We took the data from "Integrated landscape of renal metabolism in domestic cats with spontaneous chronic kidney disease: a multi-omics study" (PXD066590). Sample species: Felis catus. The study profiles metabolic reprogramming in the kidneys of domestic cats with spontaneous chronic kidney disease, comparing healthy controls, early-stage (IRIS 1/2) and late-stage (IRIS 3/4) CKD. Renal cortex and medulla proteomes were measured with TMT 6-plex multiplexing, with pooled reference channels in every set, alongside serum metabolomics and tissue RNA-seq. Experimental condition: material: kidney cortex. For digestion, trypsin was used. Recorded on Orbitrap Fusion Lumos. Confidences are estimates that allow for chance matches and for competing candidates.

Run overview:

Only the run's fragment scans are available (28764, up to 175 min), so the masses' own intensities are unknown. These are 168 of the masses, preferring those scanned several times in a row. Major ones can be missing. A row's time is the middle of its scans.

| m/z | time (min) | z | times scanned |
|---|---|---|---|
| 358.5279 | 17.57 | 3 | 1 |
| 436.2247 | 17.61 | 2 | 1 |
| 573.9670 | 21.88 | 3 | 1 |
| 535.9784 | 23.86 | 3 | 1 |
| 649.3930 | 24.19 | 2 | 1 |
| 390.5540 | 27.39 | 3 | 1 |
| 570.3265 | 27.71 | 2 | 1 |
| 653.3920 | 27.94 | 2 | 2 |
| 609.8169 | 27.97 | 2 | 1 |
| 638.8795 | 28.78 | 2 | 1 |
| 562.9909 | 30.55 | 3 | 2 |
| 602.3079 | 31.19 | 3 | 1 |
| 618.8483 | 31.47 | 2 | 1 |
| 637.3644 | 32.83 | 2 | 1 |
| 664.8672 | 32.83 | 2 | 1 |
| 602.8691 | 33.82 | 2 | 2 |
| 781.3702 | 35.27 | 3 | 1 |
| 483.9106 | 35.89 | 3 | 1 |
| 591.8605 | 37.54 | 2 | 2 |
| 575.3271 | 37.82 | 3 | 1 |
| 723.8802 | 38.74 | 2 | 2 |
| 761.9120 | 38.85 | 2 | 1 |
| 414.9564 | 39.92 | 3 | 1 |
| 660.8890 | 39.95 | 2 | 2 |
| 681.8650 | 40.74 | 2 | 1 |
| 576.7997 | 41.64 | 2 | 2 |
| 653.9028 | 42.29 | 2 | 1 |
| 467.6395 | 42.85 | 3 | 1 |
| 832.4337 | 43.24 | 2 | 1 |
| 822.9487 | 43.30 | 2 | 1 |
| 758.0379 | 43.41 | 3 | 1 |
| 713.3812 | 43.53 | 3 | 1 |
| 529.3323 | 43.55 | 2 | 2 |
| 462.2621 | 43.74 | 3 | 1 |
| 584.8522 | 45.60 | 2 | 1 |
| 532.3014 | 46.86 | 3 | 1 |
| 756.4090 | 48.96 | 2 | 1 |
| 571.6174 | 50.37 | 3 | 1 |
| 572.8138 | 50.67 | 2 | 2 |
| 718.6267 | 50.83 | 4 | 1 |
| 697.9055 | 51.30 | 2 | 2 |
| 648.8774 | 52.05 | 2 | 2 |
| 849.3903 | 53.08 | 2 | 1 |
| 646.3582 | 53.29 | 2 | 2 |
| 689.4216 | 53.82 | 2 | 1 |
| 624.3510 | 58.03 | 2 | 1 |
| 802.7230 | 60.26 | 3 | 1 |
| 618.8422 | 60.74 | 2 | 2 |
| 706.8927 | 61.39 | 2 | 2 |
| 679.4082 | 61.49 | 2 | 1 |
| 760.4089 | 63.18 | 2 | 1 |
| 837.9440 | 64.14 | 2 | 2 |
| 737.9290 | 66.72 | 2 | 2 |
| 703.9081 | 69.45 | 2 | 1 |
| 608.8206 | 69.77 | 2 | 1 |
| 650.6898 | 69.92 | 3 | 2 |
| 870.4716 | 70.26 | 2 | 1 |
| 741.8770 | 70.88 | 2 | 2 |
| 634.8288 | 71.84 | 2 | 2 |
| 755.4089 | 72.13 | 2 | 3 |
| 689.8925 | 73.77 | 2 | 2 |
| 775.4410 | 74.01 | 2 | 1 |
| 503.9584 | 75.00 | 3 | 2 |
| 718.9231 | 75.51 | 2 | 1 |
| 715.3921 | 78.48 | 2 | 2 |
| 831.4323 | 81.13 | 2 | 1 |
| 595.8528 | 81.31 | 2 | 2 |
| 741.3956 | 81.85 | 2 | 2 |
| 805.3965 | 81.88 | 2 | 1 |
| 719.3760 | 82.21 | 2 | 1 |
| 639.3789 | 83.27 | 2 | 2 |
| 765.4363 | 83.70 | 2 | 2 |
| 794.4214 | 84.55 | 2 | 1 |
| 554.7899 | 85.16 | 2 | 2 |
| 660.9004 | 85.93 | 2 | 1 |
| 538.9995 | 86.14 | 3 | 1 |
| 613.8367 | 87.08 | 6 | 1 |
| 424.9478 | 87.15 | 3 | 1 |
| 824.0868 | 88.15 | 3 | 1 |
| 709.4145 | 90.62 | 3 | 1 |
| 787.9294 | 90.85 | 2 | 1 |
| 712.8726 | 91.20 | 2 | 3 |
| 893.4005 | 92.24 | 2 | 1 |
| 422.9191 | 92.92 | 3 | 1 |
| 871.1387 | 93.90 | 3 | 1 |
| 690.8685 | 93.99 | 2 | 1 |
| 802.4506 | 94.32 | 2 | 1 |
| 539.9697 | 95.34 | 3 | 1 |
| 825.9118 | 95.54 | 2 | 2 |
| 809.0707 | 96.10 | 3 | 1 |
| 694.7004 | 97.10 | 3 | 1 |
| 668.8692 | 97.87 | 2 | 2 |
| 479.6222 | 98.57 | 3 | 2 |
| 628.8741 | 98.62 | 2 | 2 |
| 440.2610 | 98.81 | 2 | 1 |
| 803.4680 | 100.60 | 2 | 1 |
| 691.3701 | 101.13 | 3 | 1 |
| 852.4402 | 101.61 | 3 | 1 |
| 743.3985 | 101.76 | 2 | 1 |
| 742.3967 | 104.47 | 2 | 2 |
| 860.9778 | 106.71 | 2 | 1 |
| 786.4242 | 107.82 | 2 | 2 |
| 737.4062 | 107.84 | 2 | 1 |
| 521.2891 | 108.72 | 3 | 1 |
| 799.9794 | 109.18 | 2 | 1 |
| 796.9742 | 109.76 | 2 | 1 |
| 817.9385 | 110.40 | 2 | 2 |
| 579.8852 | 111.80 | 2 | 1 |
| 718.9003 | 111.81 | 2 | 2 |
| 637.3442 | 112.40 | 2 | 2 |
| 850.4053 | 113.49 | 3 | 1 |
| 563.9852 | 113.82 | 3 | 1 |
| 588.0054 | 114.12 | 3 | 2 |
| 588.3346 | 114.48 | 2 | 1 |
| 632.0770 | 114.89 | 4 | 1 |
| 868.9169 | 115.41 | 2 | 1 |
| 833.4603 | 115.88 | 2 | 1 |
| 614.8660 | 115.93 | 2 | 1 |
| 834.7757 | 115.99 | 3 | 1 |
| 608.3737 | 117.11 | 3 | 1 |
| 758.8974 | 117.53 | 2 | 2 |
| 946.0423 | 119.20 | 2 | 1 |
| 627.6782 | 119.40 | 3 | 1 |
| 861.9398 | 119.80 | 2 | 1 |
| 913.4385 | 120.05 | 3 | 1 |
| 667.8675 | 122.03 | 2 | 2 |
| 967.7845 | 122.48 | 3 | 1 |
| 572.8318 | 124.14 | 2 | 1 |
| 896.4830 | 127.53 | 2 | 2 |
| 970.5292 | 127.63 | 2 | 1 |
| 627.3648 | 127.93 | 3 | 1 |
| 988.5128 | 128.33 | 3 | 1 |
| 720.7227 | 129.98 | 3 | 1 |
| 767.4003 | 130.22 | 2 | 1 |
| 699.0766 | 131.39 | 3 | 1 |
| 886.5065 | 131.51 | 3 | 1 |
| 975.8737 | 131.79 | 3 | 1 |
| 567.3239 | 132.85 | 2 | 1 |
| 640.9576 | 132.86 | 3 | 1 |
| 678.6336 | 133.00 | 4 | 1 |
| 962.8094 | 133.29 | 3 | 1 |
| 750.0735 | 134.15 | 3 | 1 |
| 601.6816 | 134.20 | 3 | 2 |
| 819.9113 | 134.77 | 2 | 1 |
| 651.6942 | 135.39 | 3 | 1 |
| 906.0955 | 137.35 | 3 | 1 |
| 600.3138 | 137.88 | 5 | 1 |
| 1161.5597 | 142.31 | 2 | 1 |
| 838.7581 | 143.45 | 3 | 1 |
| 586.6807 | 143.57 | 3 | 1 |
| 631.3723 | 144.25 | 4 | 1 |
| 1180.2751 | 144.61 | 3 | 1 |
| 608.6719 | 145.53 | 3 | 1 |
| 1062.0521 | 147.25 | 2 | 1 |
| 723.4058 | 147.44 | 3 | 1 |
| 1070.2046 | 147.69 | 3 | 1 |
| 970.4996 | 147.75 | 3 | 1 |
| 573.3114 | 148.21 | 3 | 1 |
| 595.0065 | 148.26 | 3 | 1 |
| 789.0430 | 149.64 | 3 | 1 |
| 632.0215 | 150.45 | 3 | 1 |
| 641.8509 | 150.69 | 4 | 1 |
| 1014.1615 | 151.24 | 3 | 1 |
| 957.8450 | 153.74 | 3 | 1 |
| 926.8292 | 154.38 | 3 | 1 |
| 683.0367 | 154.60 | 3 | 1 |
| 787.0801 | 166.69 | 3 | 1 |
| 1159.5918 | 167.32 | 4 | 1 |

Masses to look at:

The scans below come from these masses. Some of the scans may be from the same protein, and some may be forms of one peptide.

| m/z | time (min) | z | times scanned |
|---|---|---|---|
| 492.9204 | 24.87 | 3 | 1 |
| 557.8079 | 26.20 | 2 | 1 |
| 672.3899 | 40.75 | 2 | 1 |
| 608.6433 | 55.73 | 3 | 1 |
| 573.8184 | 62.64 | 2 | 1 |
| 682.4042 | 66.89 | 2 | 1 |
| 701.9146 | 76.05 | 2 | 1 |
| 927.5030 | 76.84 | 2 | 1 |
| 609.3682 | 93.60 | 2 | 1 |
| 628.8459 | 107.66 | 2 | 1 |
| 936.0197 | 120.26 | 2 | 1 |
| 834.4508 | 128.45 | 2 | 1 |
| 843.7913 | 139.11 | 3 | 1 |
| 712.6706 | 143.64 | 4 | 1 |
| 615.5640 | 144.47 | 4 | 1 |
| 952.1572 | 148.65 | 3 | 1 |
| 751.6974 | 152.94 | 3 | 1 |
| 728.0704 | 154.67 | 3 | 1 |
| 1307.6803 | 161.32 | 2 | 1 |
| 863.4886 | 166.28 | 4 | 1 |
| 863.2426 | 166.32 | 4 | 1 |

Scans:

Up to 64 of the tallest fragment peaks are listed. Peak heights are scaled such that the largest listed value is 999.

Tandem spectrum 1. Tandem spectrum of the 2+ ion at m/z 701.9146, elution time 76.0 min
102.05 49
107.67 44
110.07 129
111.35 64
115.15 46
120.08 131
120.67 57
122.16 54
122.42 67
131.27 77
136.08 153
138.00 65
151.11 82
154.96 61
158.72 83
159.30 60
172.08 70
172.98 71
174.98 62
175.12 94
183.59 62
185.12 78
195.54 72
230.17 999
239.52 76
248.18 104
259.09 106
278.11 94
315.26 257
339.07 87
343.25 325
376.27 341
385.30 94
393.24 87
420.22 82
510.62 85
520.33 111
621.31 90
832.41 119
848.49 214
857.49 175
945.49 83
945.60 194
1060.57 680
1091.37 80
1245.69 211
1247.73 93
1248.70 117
Peptide call: none found

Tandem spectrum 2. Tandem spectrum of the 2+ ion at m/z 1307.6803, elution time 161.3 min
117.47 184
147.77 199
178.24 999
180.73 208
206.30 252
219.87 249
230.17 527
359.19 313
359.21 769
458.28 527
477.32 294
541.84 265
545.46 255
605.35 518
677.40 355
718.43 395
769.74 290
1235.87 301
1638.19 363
Peptide call: (tmt)-EVFIQTLDDLTWMDAETK(tmt) isolated at M+1 - 0.90
Peak labels: 477.32 is y2 | 677.40 is y4 | 359.21 is b1 | 458.28 is b2 | 605.35 is b3 | 718.43 is b4 | 230.17 is whole tag

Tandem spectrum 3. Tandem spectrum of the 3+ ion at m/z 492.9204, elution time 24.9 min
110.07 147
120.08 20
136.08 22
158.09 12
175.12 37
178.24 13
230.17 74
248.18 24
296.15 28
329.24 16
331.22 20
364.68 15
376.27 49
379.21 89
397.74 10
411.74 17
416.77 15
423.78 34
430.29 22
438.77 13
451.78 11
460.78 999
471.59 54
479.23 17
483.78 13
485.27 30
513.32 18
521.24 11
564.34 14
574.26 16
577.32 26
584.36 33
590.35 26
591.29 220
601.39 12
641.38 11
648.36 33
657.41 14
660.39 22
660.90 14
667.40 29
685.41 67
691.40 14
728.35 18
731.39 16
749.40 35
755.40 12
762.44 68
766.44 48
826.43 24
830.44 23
Peptide call: (tmt)-VTM(ox)ATHPDGFR - 0.99
Peak labels: 175.12 is y1 | 379.21 is y3 | 591.29 is y5 | 296.15 is y5++ | 728.35 is y6 | 364.68 is y6++ | 329.24 is b1 | 430.29 is b2 | 577.32 is b3 | 648.36 is b4 | 749.40 is b5 | 158.09 is y1-NH3 | 574.26 is y5-NH3 | 513.32 is b3-CH4SO | 584.36 is b4-CH4SO | 685.41 is b5-CH4SO | 731.39 is b5-H2O | 471.59 is precursor-CH4SO+++ | 110.07 is H immonium | 120.08 is F immonium | 230.17 is whole tag

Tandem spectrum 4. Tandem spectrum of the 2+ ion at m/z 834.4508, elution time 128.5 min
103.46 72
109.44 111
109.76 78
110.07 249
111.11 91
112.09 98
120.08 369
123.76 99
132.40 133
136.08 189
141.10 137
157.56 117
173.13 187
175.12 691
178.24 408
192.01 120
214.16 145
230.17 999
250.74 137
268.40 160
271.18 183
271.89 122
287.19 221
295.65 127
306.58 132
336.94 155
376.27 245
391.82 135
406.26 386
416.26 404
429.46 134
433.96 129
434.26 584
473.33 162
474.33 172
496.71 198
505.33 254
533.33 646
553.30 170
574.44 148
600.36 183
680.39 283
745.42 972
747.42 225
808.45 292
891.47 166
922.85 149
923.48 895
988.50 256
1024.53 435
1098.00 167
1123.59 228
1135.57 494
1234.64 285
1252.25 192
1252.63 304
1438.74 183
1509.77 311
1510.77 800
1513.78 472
Peptide call: (tmt)-GFVFQDTVEQLR - 0.99
Peak labels: 175.12 is y1 | 416.26 is y3 | 745.42 is y6 | 988.50 is y8 | 1135.57 is y9 | 1234.64 is y10 | 287.19 is b1 | 434.26 is b2 | 533.33 is b3 | 680.39 is b4 | 808.45 is b5 | 923.48 is b6 | 1024.53 is b7 | 1123.59 is b8 | 1252.63 is b9 | 271.18 is y2-NH3 | 406.26 is a2 | 505.33 is a3 | 112.09 is R-NH3 immonium | 120.08 is F immonium | 230.17 is whole tag

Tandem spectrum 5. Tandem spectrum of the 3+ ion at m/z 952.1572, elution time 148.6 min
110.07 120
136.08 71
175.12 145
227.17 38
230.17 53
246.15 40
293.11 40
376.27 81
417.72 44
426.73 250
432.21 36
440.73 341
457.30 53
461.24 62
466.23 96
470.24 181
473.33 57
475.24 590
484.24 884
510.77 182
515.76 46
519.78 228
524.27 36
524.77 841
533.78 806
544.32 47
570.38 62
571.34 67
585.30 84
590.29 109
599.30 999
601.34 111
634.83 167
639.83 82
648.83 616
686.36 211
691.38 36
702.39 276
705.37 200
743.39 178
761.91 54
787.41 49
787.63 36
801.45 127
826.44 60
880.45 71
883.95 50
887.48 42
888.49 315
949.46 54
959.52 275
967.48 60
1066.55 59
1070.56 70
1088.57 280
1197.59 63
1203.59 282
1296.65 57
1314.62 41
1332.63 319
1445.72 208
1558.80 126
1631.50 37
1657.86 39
Peptide call: (tmt)-VQNN(deam)GHSVMVLLEDEASVTGGGLAAR - 0.99
Peak labels: 175.12 is y1 | 246.15 is y2 | 544.32 is y6 | 601.34 is y7 | 702.39 is y8 | 801.45 is y9 | 888.49 is y10 | 959.52 is y11 | 1088.57 is y12 | 1203.59 is y13 | 1332.63 is y14 | 1445.72 is y15 | 1558.80 is y16 | 1657.86 is y17 | 457.30 is b2 | 571.34 is b3 | 686.36 is b4 | 743.39 is b5 | 880.45 is b6 | 440.73 is b6++ | 967.48 is b7 | 484.24 is b7++ | 1066.55 is b8 | 533.78 is b8++ | 1197.59 is b9 | 599.30 is b9++ | 1296.65 is b10 | 648.83 is b10++ | 705.37 is b11++ | 761.91 is b12++ | 826.44 is b13++ | 883.95 is b14++ | 1070.56 is y12-H2O | 1314.62 is y14-H2O | 432.21 is b6-NH3++ | 949.46 is b7-H2O | 475.24 is b7-H2O++ | 524.77 is b8-H2O++ | 590.29 is b9-H2O++ | 639.83 is b10-H2O++ | 227.17 is LL internal | 110.07 is H immonium | 230.17 is whole tag

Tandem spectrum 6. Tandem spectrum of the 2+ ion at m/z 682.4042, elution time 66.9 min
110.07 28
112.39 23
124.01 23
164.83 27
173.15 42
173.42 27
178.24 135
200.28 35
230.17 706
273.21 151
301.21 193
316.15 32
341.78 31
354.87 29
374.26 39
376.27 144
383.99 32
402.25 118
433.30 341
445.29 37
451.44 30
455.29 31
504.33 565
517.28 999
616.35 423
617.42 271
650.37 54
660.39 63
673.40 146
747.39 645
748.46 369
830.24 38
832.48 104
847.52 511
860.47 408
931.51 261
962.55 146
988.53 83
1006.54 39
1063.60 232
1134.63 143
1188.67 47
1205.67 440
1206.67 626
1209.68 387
Peptide call: (tmt)-ATDVMIAGK(tmt) - 0.99
Peak labels: 376.27 is y1 | 433.30 is y2 | 504.33 is y3 | 617.42 is y4 | 748.46 is y5 | 847.52 is y6 | 962.55 is y7 | 1063.60 is y8 | 301.21 is b1 | 402.25 is b2 | 517.28 is b3 | 616.35 is b4 | 747.39 is b5 | 860.47 is b6 | 931.51 is b7 | 988.53 is b8 | 273.21 is a1 | 374.26 is a2 | 832.48 is a6 | 673.40 is precursor-H2O++ | 316.15 is TDV internal | 230.17 is whole tag

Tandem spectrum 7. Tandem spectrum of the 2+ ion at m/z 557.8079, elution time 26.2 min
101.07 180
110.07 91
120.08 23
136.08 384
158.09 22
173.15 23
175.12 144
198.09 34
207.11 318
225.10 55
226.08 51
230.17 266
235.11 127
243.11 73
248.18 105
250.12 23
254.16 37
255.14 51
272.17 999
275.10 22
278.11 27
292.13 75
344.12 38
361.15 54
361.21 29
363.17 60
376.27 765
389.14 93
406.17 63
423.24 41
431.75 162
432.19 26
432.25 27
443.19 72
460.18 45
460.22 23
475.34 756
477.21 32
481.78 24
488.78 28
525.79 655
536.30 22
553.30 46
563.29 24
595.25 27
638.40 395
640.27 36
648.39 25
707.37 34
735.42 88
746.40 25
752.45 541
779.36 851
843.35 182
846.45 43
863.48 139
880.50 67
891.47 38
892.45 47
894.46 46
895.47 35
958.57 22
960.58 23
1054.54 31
Peptide call: AYQNYVK(tmt) - 0.98
Peak labels: 376.27 is y1 | 475.34 is y2 | 638.40 is y3 | 752.45 is y4 | 880.50 is y5 | 235.11 is b2 | 363.17 is b3 | 477.21 is b4 | 640.27 is b5 | 735.42 is y4-NH3 | 863.48 is y5-NH3 | 432.25 is y5-NH3++ | 460.18 is b4-NH3 | 207.11 is a2 | 243.11 is QN internal | 250.12 is NY-CO internal | 278.11 is NY internal | 292.13 is YQ internal | 406.17 is YQN internal | 101.07 is Q immonium | 136.08 is Y immonium | 230.17 is whole tag

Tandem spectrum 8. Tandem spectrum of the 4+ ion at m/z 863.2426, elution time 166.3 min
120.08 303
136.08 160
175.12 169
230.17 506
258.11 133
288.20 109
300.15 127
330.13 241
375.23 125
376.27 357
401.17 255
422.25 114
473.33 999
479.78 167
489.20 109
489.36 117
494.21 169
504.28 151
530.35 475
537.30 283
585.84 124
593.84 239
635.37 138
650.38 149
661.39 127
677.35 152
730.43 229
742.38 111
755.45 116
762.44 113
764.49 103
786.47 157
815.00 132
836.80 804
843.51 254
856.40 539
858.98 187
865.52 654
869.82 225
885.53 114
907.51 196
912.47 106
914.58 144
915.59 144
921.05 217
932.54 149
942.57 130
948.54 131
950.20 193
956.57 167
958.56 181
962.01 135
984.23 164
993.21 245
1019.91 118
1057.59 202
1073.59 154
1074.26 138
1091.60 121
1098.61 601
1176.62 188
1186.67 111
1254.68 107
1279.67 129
Peptide call: (tmt)-YSNFDILRDELEVVLK(tmt)DVLQEPK(tmt) - 0.99
Peak labels: 376.27 is y1 | 473.33 is y2 | 730.43 is y4 | 843.51 is y5 | 942.57 is y6 | 1057.59 is y7 | 764.49 is y9++ | 865.52 is y18+++ | 1019.91 is y22+++ | 856.40 is b5 | 677.35 is b9++ | 912.47 is b13++ | 962.01 is b14++ | 1254.68 is b17++ | 836.80 is b17+++ | 869.82 is b18+++ | 907.51 is b19+++ | 950.20 is b20+++ | 993.21 is b21+++ | 858.98 is precursor-NH3++++ | 258.11 is QE internal | 120.08 is F immonium | 136.08 is Y immonium | 230.17 is whole tag

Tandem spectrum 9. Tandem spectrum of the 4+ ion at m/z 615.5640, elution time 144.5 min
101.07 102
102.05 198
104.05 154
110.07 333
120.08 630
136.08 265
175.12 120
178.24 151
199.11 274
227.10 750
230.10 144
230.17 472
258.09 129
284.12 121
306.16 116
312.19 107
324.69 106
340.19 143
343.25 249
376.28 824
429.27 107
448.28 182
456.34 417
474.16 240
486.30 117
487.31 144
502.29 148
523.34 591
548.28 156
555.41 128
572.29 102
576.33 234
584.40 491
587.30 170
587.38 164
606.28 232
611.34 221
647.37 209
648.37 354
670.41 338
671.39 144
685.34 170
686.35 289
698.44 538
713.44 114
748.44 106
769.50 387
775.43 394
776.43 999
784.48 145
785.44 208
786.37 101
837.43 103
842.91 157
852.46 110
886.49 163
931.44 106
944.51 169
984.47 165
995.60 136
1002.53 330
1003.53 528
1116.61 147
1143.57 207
Peptide call: (tmt)-LIQNMDATAEPC(cam)TDFFK(tmt) - 0.99
Peak labels: 376.28 is y1 | 523.34 is y2 | 670.41 is y3 | 785.44 is y4 | 886.49 is y5 | 1143.57 is y7 | 572.29 is y7++ | 343.25 is b1 | 456.34 is b2 | 584.40 is b3 | 698.44 is b4 | 944.51 is b6 | 474.16 is PC(cam)TD internal | 101.07 is Q immonium | 102.05 is E immonium | 104.05 is M immonium | 120.08 is F immonium | 230.17 is whole tag

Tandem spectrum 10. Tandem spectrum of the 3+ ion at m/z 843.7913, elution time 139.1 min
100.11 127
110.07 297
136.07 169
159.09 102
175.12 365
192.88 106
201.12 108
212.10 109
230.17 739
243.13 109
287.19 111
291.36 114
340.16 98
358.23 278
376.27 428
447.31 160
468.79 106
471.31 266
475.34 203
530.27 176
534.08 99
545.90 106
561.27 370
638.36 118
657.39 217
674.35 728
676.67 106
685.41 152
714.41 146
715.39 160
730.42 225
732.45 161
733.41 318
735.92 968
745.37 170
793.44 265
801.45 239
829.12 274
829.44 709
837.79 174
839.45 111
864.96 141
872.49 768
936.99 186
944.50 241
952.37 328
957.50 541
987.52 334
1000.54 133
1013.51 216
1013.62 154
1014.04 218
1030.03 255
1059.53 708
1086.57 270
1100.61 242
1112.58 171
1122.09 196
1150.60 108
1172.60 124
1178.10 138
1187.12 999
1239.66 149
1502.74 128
Peptide call: (tmt)-GALWGTEDITRLDAAGGLQSLR - 0.99
Peak labels: 175.12 is y1 | 730.42 is y7 | 801.45 is y8 | 872.49 is y9 | 987.52 is y10 | 1100.61 is y11 | 735.92 is y14++ | 793.44 is y15++ | 936.99 is y18++ | 1030.03 is y19++ | 1086.57 is y20++ | 1122.09 is y21++ | 287.19 is b1 | 358.23 is b2 | 471.31 is b3 | 657.39 is b4 | 714.41 is b5 | 944.50 is b7 | 1059.53 is b8 | 1172.60 is b9 | 715.39 is b11++ | 829.44 is b13++ | 864.96 is b14++ | 957.50 is b17++ | 1014.04 is b18++ | 1112.58 is b20-H2O++ | 837.79 is precursor-H2O+++ | 201.12 is SL internal | 159.09 is W immonium | 230.17 is whole tag

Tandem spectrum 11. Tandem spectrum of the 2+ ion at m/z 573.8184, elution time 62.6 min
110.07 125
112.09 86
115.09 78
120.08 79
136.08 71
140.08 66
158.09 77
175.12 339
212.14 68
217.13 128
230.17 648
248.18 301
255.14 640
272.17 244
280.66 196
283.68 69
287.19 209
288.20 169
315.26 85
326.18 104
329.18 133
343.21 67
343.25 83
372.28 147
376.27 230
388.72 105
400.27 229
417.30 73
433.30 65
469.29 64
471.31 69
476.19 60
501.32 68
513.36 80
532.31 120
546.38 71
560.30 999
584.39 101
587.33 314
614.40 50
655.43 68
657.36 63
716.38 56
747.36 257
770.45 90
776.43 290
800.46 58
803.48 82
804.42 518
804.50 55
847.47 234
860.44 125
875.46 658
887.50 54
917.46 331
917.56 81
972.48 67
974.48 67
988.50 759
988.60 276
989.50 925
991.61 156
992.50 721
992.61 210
Peptide call: (tmt)-GLC(cam)PFAPR - 0.99
Peak labels: 175.12 is y1 | 272.17 is y2 | 343.21 is y3 | 587.33 is y5 | 747.36 is y6 | 860.44 is y7 | 287.19 is b1 | 400.27 is b2 | 560.30 is b3 | 657.36 is b4 | 804.42 is b5 | 875.46 is b6 | 158.09 is y1-NH3 | 255.14 is y2-NH3 | 326.18 is y3-NH3 | 372.28 is a2 | 532.31 is a3 | 776.43 is a5 | 847.47 is a6 | 476.19 is C(cam)PFA internal | 112.09 is R-NH3 immonium | 120.08 is F immonium | 230.17 is whole tag

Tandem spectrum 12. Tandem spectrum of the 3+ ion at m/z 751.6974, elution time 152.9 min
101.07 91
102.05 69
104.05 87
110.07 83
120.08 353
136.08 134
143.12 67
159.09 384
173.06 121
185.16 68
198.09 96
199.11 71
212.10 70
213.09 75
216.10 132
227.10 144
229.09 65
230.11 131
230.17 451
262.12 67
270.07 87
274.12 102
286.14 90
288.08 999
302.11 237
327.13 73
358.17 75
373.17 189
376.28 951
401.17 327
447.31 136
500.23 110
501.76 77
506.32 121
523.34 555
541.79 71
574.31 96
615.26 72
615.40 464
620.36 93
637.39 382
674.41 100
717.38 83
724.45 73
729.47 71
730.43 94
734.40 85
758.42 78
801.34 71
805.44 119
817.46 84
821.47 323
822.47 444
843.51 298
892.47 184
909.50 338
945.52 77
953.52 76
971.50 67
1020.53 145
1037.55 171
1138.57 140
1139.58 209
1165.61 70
Peptide call: DGDLVDWWTQQSANNFK(tmt) - 0.99
Peak labels: 376.28 is y1 | 523.34 is y2 | 637.39 is y3 | 822.47 is y5 | 909.50 is y6 | 1037.55 is y7 | 1165.61 is y8 | 173.06 is b2 | 288.08 is b3 | 401.17 is b4 | 500.23 is b5 | 615.26 is b6 | 801.34 is b7 | 506.32 is y2-NH3 | 620.36 is y3-NH3 | 734.40 is y4-NH3 | 805.44 is y5-NH3 | 892.47 is y6-NH3 | 1020.53 is y7-NH3 | 574.31 is y8-H2O++ | 270.07 is b3-H2O | 373.17 is a4 | 198.09 is QS-H2O internal | 212.10 is TQ-H2O internal | 216.10 is QS internal | 229.09 is NN internal | 230.11 is TQ internal | 262.12 is NF internal | 274.12 is DW-CO internal | 286.14 is GDL internal | 302.11 is DW internal | 358.17 is TQQ internal | 101.07 is Q immonium | 120.08 is F immonium | 159.09 is W immonium | 230.17 is whole tag

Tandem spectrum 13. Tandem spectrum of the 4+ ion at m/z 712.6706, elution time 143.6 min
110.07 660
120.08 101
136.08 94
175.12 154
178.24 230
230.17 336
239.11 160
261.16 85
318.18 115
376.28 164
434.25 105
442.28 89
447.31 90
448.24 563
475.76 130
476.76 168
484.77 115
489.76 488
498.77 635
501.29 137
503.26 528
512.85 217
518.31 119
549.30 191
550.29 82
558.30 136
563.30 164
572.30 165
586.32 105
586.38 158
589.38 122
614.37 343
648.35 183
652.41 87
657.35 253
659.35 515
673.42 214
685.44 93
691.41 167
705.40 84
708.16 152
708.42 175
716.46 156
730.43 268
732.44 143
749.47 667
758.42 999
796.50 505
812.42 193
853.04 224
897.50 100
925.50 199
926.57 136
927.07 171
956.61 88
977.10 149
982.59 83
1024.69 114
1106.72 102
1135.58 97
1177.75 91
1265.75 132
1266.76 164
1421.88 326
Peptide call: (tmt)-GTDVGVHTFLGIPFAK(tmt)PPLGPLR - 0.99
Peak labels: 175.12 is y1 | 442.28 is y4 | 652.41 is y6 | 749.47 is y7 | 1106.72 is y8 | 589.38 is y9++ | 1421.88 is y11 | 796.50 is y13++ | 853.04 is y14++ | 926.57 is y15++ | 977.10 is y16++ | 503.26 is b3 | 659.35 is b5 | 758.42 is b6 | 448.24 is b7++ | 498.77 is b8++ | 572.30 is b9++ | 657.35 is b11++ | 732.44 is y7-NH3 | 489.76 is b8-H2O++ | 563.30 is b9-H2O++ | 648.35 is b11-H2O++ | 730.43 is a6 | 708.16 is precursor-H2O++++ | 708.42 is precursor-NH3++++ | 239.11 is HT internal | 261.16 is FL internal | 318.18 is FLG internal | 673.42 is PFAK(tmt) internal | 110.07 is H immonium | 120.08 is F immonium | 230.17 is whole tag | 927.07 is y15++ iso1

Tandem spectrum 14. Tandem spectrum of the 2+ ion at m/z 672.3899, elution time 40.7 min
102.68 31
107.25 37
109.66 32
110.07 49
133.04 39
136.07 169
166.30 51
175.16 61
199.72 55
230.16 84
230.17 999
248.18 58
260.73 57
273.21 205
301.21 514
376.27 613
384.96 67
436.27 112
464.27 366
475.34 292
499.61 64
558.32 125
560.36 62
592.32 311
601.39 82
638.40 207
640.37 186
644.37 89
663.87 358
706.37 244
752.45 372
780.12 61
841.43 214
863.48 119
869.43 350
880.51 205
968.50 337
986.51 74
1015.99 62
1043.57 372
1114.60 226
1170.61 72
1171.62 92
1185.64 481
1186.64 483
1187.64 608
Compared with scan 7, the neutral mass is about 229.16 Da heavier. The peaks in common include that scan's y1, y2, y3, y4 and y5. Moved by the same mass: that scan's b2 to 464.27, b3 to 592.32, b4 to 706.37, b5 to 869.43.
Peptide call: (tmt)-AYQNYVK(tmt) - 0.99
Peak labels: 376.27 is y1 | 475.34 is y2 | 638.40 is y3 | 752.45 is y4 | 880.51 is y5 | 1043.57 is y6 | 301.21 is b1 | 464.27 is b2 | 592.32 is b3 | 706.37 is b4 | 869.43 is b5 | 968.50 is b6 | 863.48 is y5-NH3 | 273.21 is a1 | 436.27 is a2 | 841.43 is a5 | 663.87 is precursor-NH3++ | 136.07 is Y immonium | 230.17 is whole tag

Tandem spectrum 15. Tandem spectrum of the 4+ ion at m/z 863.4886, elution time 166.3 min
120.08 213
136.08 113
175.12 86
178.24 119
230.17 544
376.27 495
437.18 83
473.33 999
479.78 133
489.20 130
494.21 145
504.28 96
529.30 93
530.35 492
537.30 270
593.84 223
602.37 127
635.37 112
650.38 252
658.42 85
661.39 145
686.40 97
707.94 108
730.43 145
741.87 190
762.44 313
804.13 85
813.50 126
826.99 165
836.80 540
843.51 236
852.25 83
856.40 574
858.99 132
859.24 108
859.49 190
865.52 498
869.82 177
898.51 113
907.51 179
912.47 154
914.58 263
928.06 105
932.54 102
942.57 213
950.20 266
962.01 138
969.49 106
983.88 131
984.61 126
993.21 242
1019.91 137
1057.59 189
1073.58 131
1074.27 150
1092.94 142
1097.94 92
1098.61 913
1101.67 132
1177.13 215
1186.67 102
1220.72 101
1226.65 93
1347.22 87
Peptide call: (tmt)-YSNFDILRDELEVVLK(tmt)DVLQEPK(tmt) isolated at M+1 - 0.90
Peak labels: 376.27 is y1 | 473.33 is y2 | 602.37 is y3 | 730.43 is y4 | 843.51 is y5 | 942.57 is y6 | 1057.59 is y7 | 529.30 is y7++ | 707.94 is y8++ | 928.06 is y12++ | 984.61 is y13++ | 865.52 is y18+++ | 1019.91 is y22+++ | 856.40 is b5 | 969.49 is b6 | 741.87 is b10++ | 912.47 is b13++ | 962.01 is b14++ | 836.80 is b17+++ | 869.82 is b18+++ | 907.51 is b19+++ | 950.20 is b20+++ | 993.21 is b21+++ | 858.99 is precursor-NH3++++ | 120.08 is F immonium | 136.08 is Y immonium | 230.17 is whole tag | 859.24 is precursor-NH3++++ iso1 | 859.49 is precursor-NH3++++ iso2

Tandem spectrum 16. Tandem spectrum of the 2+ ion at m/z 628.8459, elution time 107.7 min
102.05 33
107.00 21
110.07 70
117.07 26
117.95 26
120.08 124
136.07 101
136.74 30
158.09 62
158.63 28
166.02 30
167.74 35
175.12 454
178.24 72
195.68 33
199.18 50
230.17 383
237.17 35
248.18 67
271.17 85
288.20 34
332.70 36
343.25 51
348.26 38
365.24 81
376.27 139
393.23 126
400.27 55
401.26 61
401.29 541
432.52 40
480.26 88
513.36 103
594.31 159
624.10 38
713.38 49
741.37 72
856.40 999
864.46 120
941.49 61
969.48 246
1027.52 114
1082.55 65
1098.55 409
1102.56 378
Peptide call: (tmt)-YSNFDILR - 0.99
Peak labels: 175.12 is y1 | 288.20 is y2 | 401.29 is y3 | 864.46 is y7 | 393.23 is b1 | 480.26 is b2 | 594.31 is b3 | 856.40 is b5 | 969.48 is b6 | 158.09 is y1-NH3 | 271.17 is y2-NH3 | 365.24 is a1 | 941.49 is a6 | 120.08 is F immonium | 136.07 is Y immonium | 230.17 is whole tag

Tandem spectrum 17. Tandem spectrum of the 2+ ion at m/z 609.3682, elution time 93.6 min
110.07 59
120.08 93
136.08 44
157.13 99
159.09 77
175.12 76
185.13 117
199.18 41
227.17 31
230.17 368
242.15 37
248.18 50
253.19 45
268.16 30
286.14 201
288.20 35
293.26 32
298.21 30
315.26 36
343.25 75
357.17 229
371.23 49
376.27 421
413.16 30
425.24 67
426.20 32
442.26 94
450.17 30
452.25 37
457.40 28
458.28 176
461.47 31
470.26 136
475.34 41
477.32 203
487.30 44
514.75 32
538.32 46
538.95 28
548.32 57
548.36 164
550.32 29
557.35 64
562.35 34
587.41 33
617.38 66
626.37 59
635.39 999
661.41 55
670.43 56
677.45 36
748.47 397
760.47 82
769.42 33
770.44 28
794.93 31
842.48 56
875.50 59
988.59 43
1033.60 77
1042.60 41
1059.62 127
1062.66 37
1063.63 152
Peptide call: ALGDLISATK(tmt) - 0.99
Peak labels: 376.27 is y1 | 477.32 is y2 | 548.36 is y3 | 635.39 is y4 | 748.47 is y5 | 1033.60 is y8 | 185.13 is b2 | 242.15 is b3 | 357.17 is b4 | 470.26 is b5 | 617.38 is y4-H2O | 452.25 is b5-H2O | 157.13 is a2 | 442.26 is a5 | 199.18 is LI-CO internal | 227.17 is LI internal | 286.14 is LGD internal | 230.17 is whole tag

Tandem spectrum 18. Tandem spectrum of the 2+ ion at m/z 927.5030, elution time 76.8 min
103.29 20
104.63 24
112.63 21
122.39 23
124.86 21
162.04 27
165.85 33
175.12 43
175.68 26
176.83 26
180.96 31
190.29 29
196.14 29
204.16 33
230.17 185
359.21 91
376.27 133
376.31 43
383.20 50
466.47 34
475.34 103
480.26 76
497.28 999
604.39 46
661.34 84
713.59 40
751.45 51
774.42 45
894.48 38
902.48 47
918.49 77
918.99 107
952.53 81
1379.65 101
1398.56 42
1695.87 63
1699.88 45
Peptide call: (tmt)-ESGGTLQNSFEVK(tmt) - 0.99
Peak labels: 376.27 is y1 | 475.34 is y2 | 604.39 is y3 | 751.45 is y4 | 952.53 is y6 | 359.21 is b1 | 661.34 is b5 | 774.42 is b6 | 902.48 is b7 | 1379.65 is b11 | 918.49 is precursor-H2O++ | 918.99 is precursor-NH3++ | 230.17 is whole tag

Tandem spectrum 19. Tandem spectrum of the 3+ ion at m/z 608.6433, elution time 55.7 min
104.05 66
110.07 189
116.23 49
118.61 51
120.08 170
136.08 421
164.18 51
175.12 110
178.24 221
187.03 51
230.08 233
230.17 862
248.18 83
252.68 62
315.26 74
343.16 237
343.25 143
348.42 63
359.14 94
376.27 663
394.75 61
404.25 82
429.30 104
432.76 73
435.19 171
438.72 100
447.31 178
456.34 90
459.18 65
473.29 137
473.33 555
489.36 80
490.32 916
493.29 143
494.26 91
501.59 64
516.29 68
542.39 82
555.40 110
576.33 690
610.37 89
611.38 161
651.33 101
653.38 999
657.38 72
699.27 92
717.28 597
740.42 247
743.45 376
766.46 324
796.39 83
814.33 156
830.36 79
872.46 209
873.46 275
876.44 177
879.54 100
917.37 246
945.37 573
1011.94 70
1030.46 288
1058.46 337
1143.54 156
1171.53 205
Peptide call: SEDRNDPMLLYNK(tmt) - 0.99
Peak labels: 376.27 is y1 | 490.32 is y2 | 653.38 is y3 | 766.46 is y4 | 879.54 is y5 | 717.28 is b6 | 359.14 is b6++ | 814.33 is b7 | 945.37 is b8 | 1058.46 is b9 | 1171.53 is b10 | 473.29 is y2-NH3 | 699.27 is b6-H2O | 917.37 is a8 | 1030.46 is a9 | 1143.54 is a10 | 230.08 is ND internal | 104.05 is M immonium | 136.08 is Y immonium | 230.17 is whole tag

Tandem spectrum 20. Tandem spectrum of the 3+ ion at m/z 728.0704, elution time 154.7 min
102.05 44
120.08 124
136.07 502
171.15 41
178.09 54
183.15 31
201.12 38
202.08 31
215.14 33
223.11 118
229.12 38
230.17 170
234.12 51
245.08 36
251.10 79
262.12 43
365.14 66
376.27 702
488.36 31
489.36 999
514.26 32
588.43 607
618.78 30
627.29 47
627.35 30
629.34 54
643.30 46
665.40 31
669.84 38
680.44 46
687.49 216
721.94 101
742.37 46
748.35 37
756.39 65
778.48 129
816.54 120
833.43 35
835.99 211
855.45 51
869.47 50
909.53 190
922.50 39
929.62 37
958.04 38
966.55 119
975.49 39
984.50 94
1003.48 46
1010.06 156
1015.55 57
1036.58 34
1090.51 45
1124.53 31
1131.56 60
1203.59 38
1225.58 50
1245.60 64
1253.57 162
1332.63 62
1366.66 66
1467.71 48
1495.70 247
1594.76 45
Peptide call: YSNFDILRDELEVVLK(tmt) - 0.99
Peak labels: 376.27 is y1 | 489.36 is y2 | 588.43 is y3 | 687.49 is y4 | 816.54 is y5 | 929.62 is y6 | 665.40 is y9++ | 721.94 is y10++ | 778.48 is y11++ | 835.99 is y12++ | 909.53 is y13++ | 966.55 is y14++ | 1010.06 is y15++ | 251.10 is b2 | 365.14 is b3 | 1124.53 is b9 | 1253.57 is b10 | 627.29 is b10++ | 1366.66 is b11 | 1495.70 is b12 | 748.35 is b12++ | 1594.76 is b13 | 958.04 is y14-NH3++ | 618.78 is b10-NH3++ | 223.11 is a2 | 1225.58 is a10 | 1467.71 is a12 | 201.12 is DI-CO internal | 202.08 is SN internal | 229.12 is DI internal | 234.12 is NF-CO internal | 245.08 is DE internal | 262.12 is NF internal | 514.26 is LRDE internal | 102.05 is E immonium | 120.08 is F immonium | 136.07 is Y immonium | 230.17 is whole tag

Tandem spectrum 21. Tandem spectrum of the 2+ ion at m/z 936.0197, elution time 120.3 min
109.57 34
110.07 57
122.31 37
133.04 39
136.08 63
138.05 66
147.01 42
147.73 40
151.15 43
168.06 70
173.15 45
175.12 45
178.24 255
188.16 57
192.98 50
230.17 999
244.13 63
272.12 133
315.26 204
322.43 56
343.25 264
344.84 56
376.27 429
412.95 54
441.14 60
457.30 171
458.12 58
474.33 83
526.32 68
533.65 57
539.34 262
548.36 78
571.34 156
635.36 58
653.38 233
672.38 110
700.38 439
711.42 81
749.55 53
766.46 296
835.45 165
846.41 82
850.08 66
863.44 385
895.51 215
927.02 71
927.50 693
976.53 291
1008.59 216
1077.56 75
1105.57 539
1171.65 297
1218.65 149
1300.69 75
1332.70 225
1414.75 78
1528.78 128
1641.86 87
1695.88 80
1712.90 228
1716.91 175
Peptide call: (tmt)-LNNEYLELNYK(tmt) - 0.99
Peak labels: 376.27 is y1 | 539.34 is y2 | 653.38 is y3 | 766.46 is y4 | 895.51 is y5 | 1008.59 is y6 | 1171.65 is y7 | 1300.69 is y8 | 1528.78 is y10 | 343.25 is b1 | 457.30 is b2 | 571.34 is b3 | 700.38 is b4 | 863.44 is b5 | 976.53 is b6 | 1105.57 is b7 | 1218.65 is b8 | 1332.70 is b9 | 846.41 is b5-NH3 | 315.26 is a1 | 672.38 is a4 | 835.45 is a5 | 927.02 is precursor-H2O++ | 927.50 is precursor-NH3++ | 136.08 is Y immonium | 230.17 is whole tag

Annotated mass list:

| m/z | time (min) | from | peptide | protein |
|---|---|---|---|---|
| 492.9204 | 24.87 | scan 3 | (tmt)-VTM(ox)ATHPDGFR | Aspartate dehydrogenase domain-containing protein (A0ABI8AKY7) |
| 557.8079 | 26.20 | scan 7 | AYQNYVK(tmt) | MME |
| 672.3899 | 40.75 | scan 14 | (tmt)-AYQNYVK(tmt) | MME |
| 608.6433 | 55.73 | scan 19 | SEDRNDPMLLYNK(tmt) | MME |
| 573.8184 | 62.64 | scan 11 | (tmt)-GLC(cam)PFAPR | Aspartate dehydrogenase domain-containing protein (A0ABI8AKY7) |
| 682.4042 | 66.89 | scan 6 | (tmt)-ATDVMIAGK(tmt) | AHCY |
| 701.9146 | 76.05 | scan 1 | unlabelled | - |
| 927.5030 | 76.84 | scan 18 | (tmt)-ESGGTLQNSFEVK(tmt) | PZP |
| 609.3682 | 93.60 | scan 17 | ALGDLISATK(tmt) | TLN1 |
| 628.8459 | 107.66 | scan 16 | (tmt)-YSNFDILR | MME |
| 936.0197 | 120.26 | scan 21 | (tmt)-LNNEYLELNYK(tmt) | MME |
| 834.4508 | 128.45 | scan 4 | (tmt)-GFVFQDTVEQLR | MARS1 |
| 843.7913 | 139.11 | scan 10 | (tmt)-GALWGTEDITRLDAAGGLQSLR | Aspartate dehydrogenase domain-containing protein (A0ABI8AKY7) |
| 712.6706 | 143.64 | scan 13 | (tmt)-GTDVGVHTFLGIPFAK(tmt)PPLGPLR | CES2 |
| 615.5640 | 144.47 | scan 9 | (tmt)-LIQNMDATAEPC(cam)TDFFK(tmt) | MME |
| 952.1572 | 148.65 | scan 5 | (tmt)-VQNN(deam)GHSVMVLLEDEASVTGGGLAAR | CA4 |
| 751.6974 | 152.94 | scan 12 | DGDLVDWWTQQSANNFK(tmt) | MME |
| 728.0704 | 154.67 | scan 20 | YSNFDILRDELEVVLK(tmt) | MME |
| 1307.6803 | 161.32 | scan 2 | (tmt)-EVFIQTLDDLTWMDAETK(tmt) isolated at M+1 | MME |
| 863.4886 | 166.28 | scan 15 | (tmt)-YSNFDILRDELEVVLK(tmt)DVLQEPK(tmt) isolated at M+1 | MME |
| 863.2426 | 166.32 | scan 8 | (tmt)-YSNFDILRDELEVVLK(tmt)DVLQEPK(tmt) | MME |

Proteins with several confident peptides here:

- Scans 2, 7, 8, 9, 12, 14, 15, 16, 19, 20 and 21: 9 peptides of Neprilysin (MME, A0ABI7WS94). These scans cover residues 68-84, 103-125, 289-301, 448-465, 492-502, 599-615 and 660-666 of its 749 residues.
- Scans 3, 10 and 11: 3 peptides of Aspartate dehydrogenase domain-containing protein (A0ABI8AKY7). These scans cover residues 137-169 and 193-200 of its 294 residues.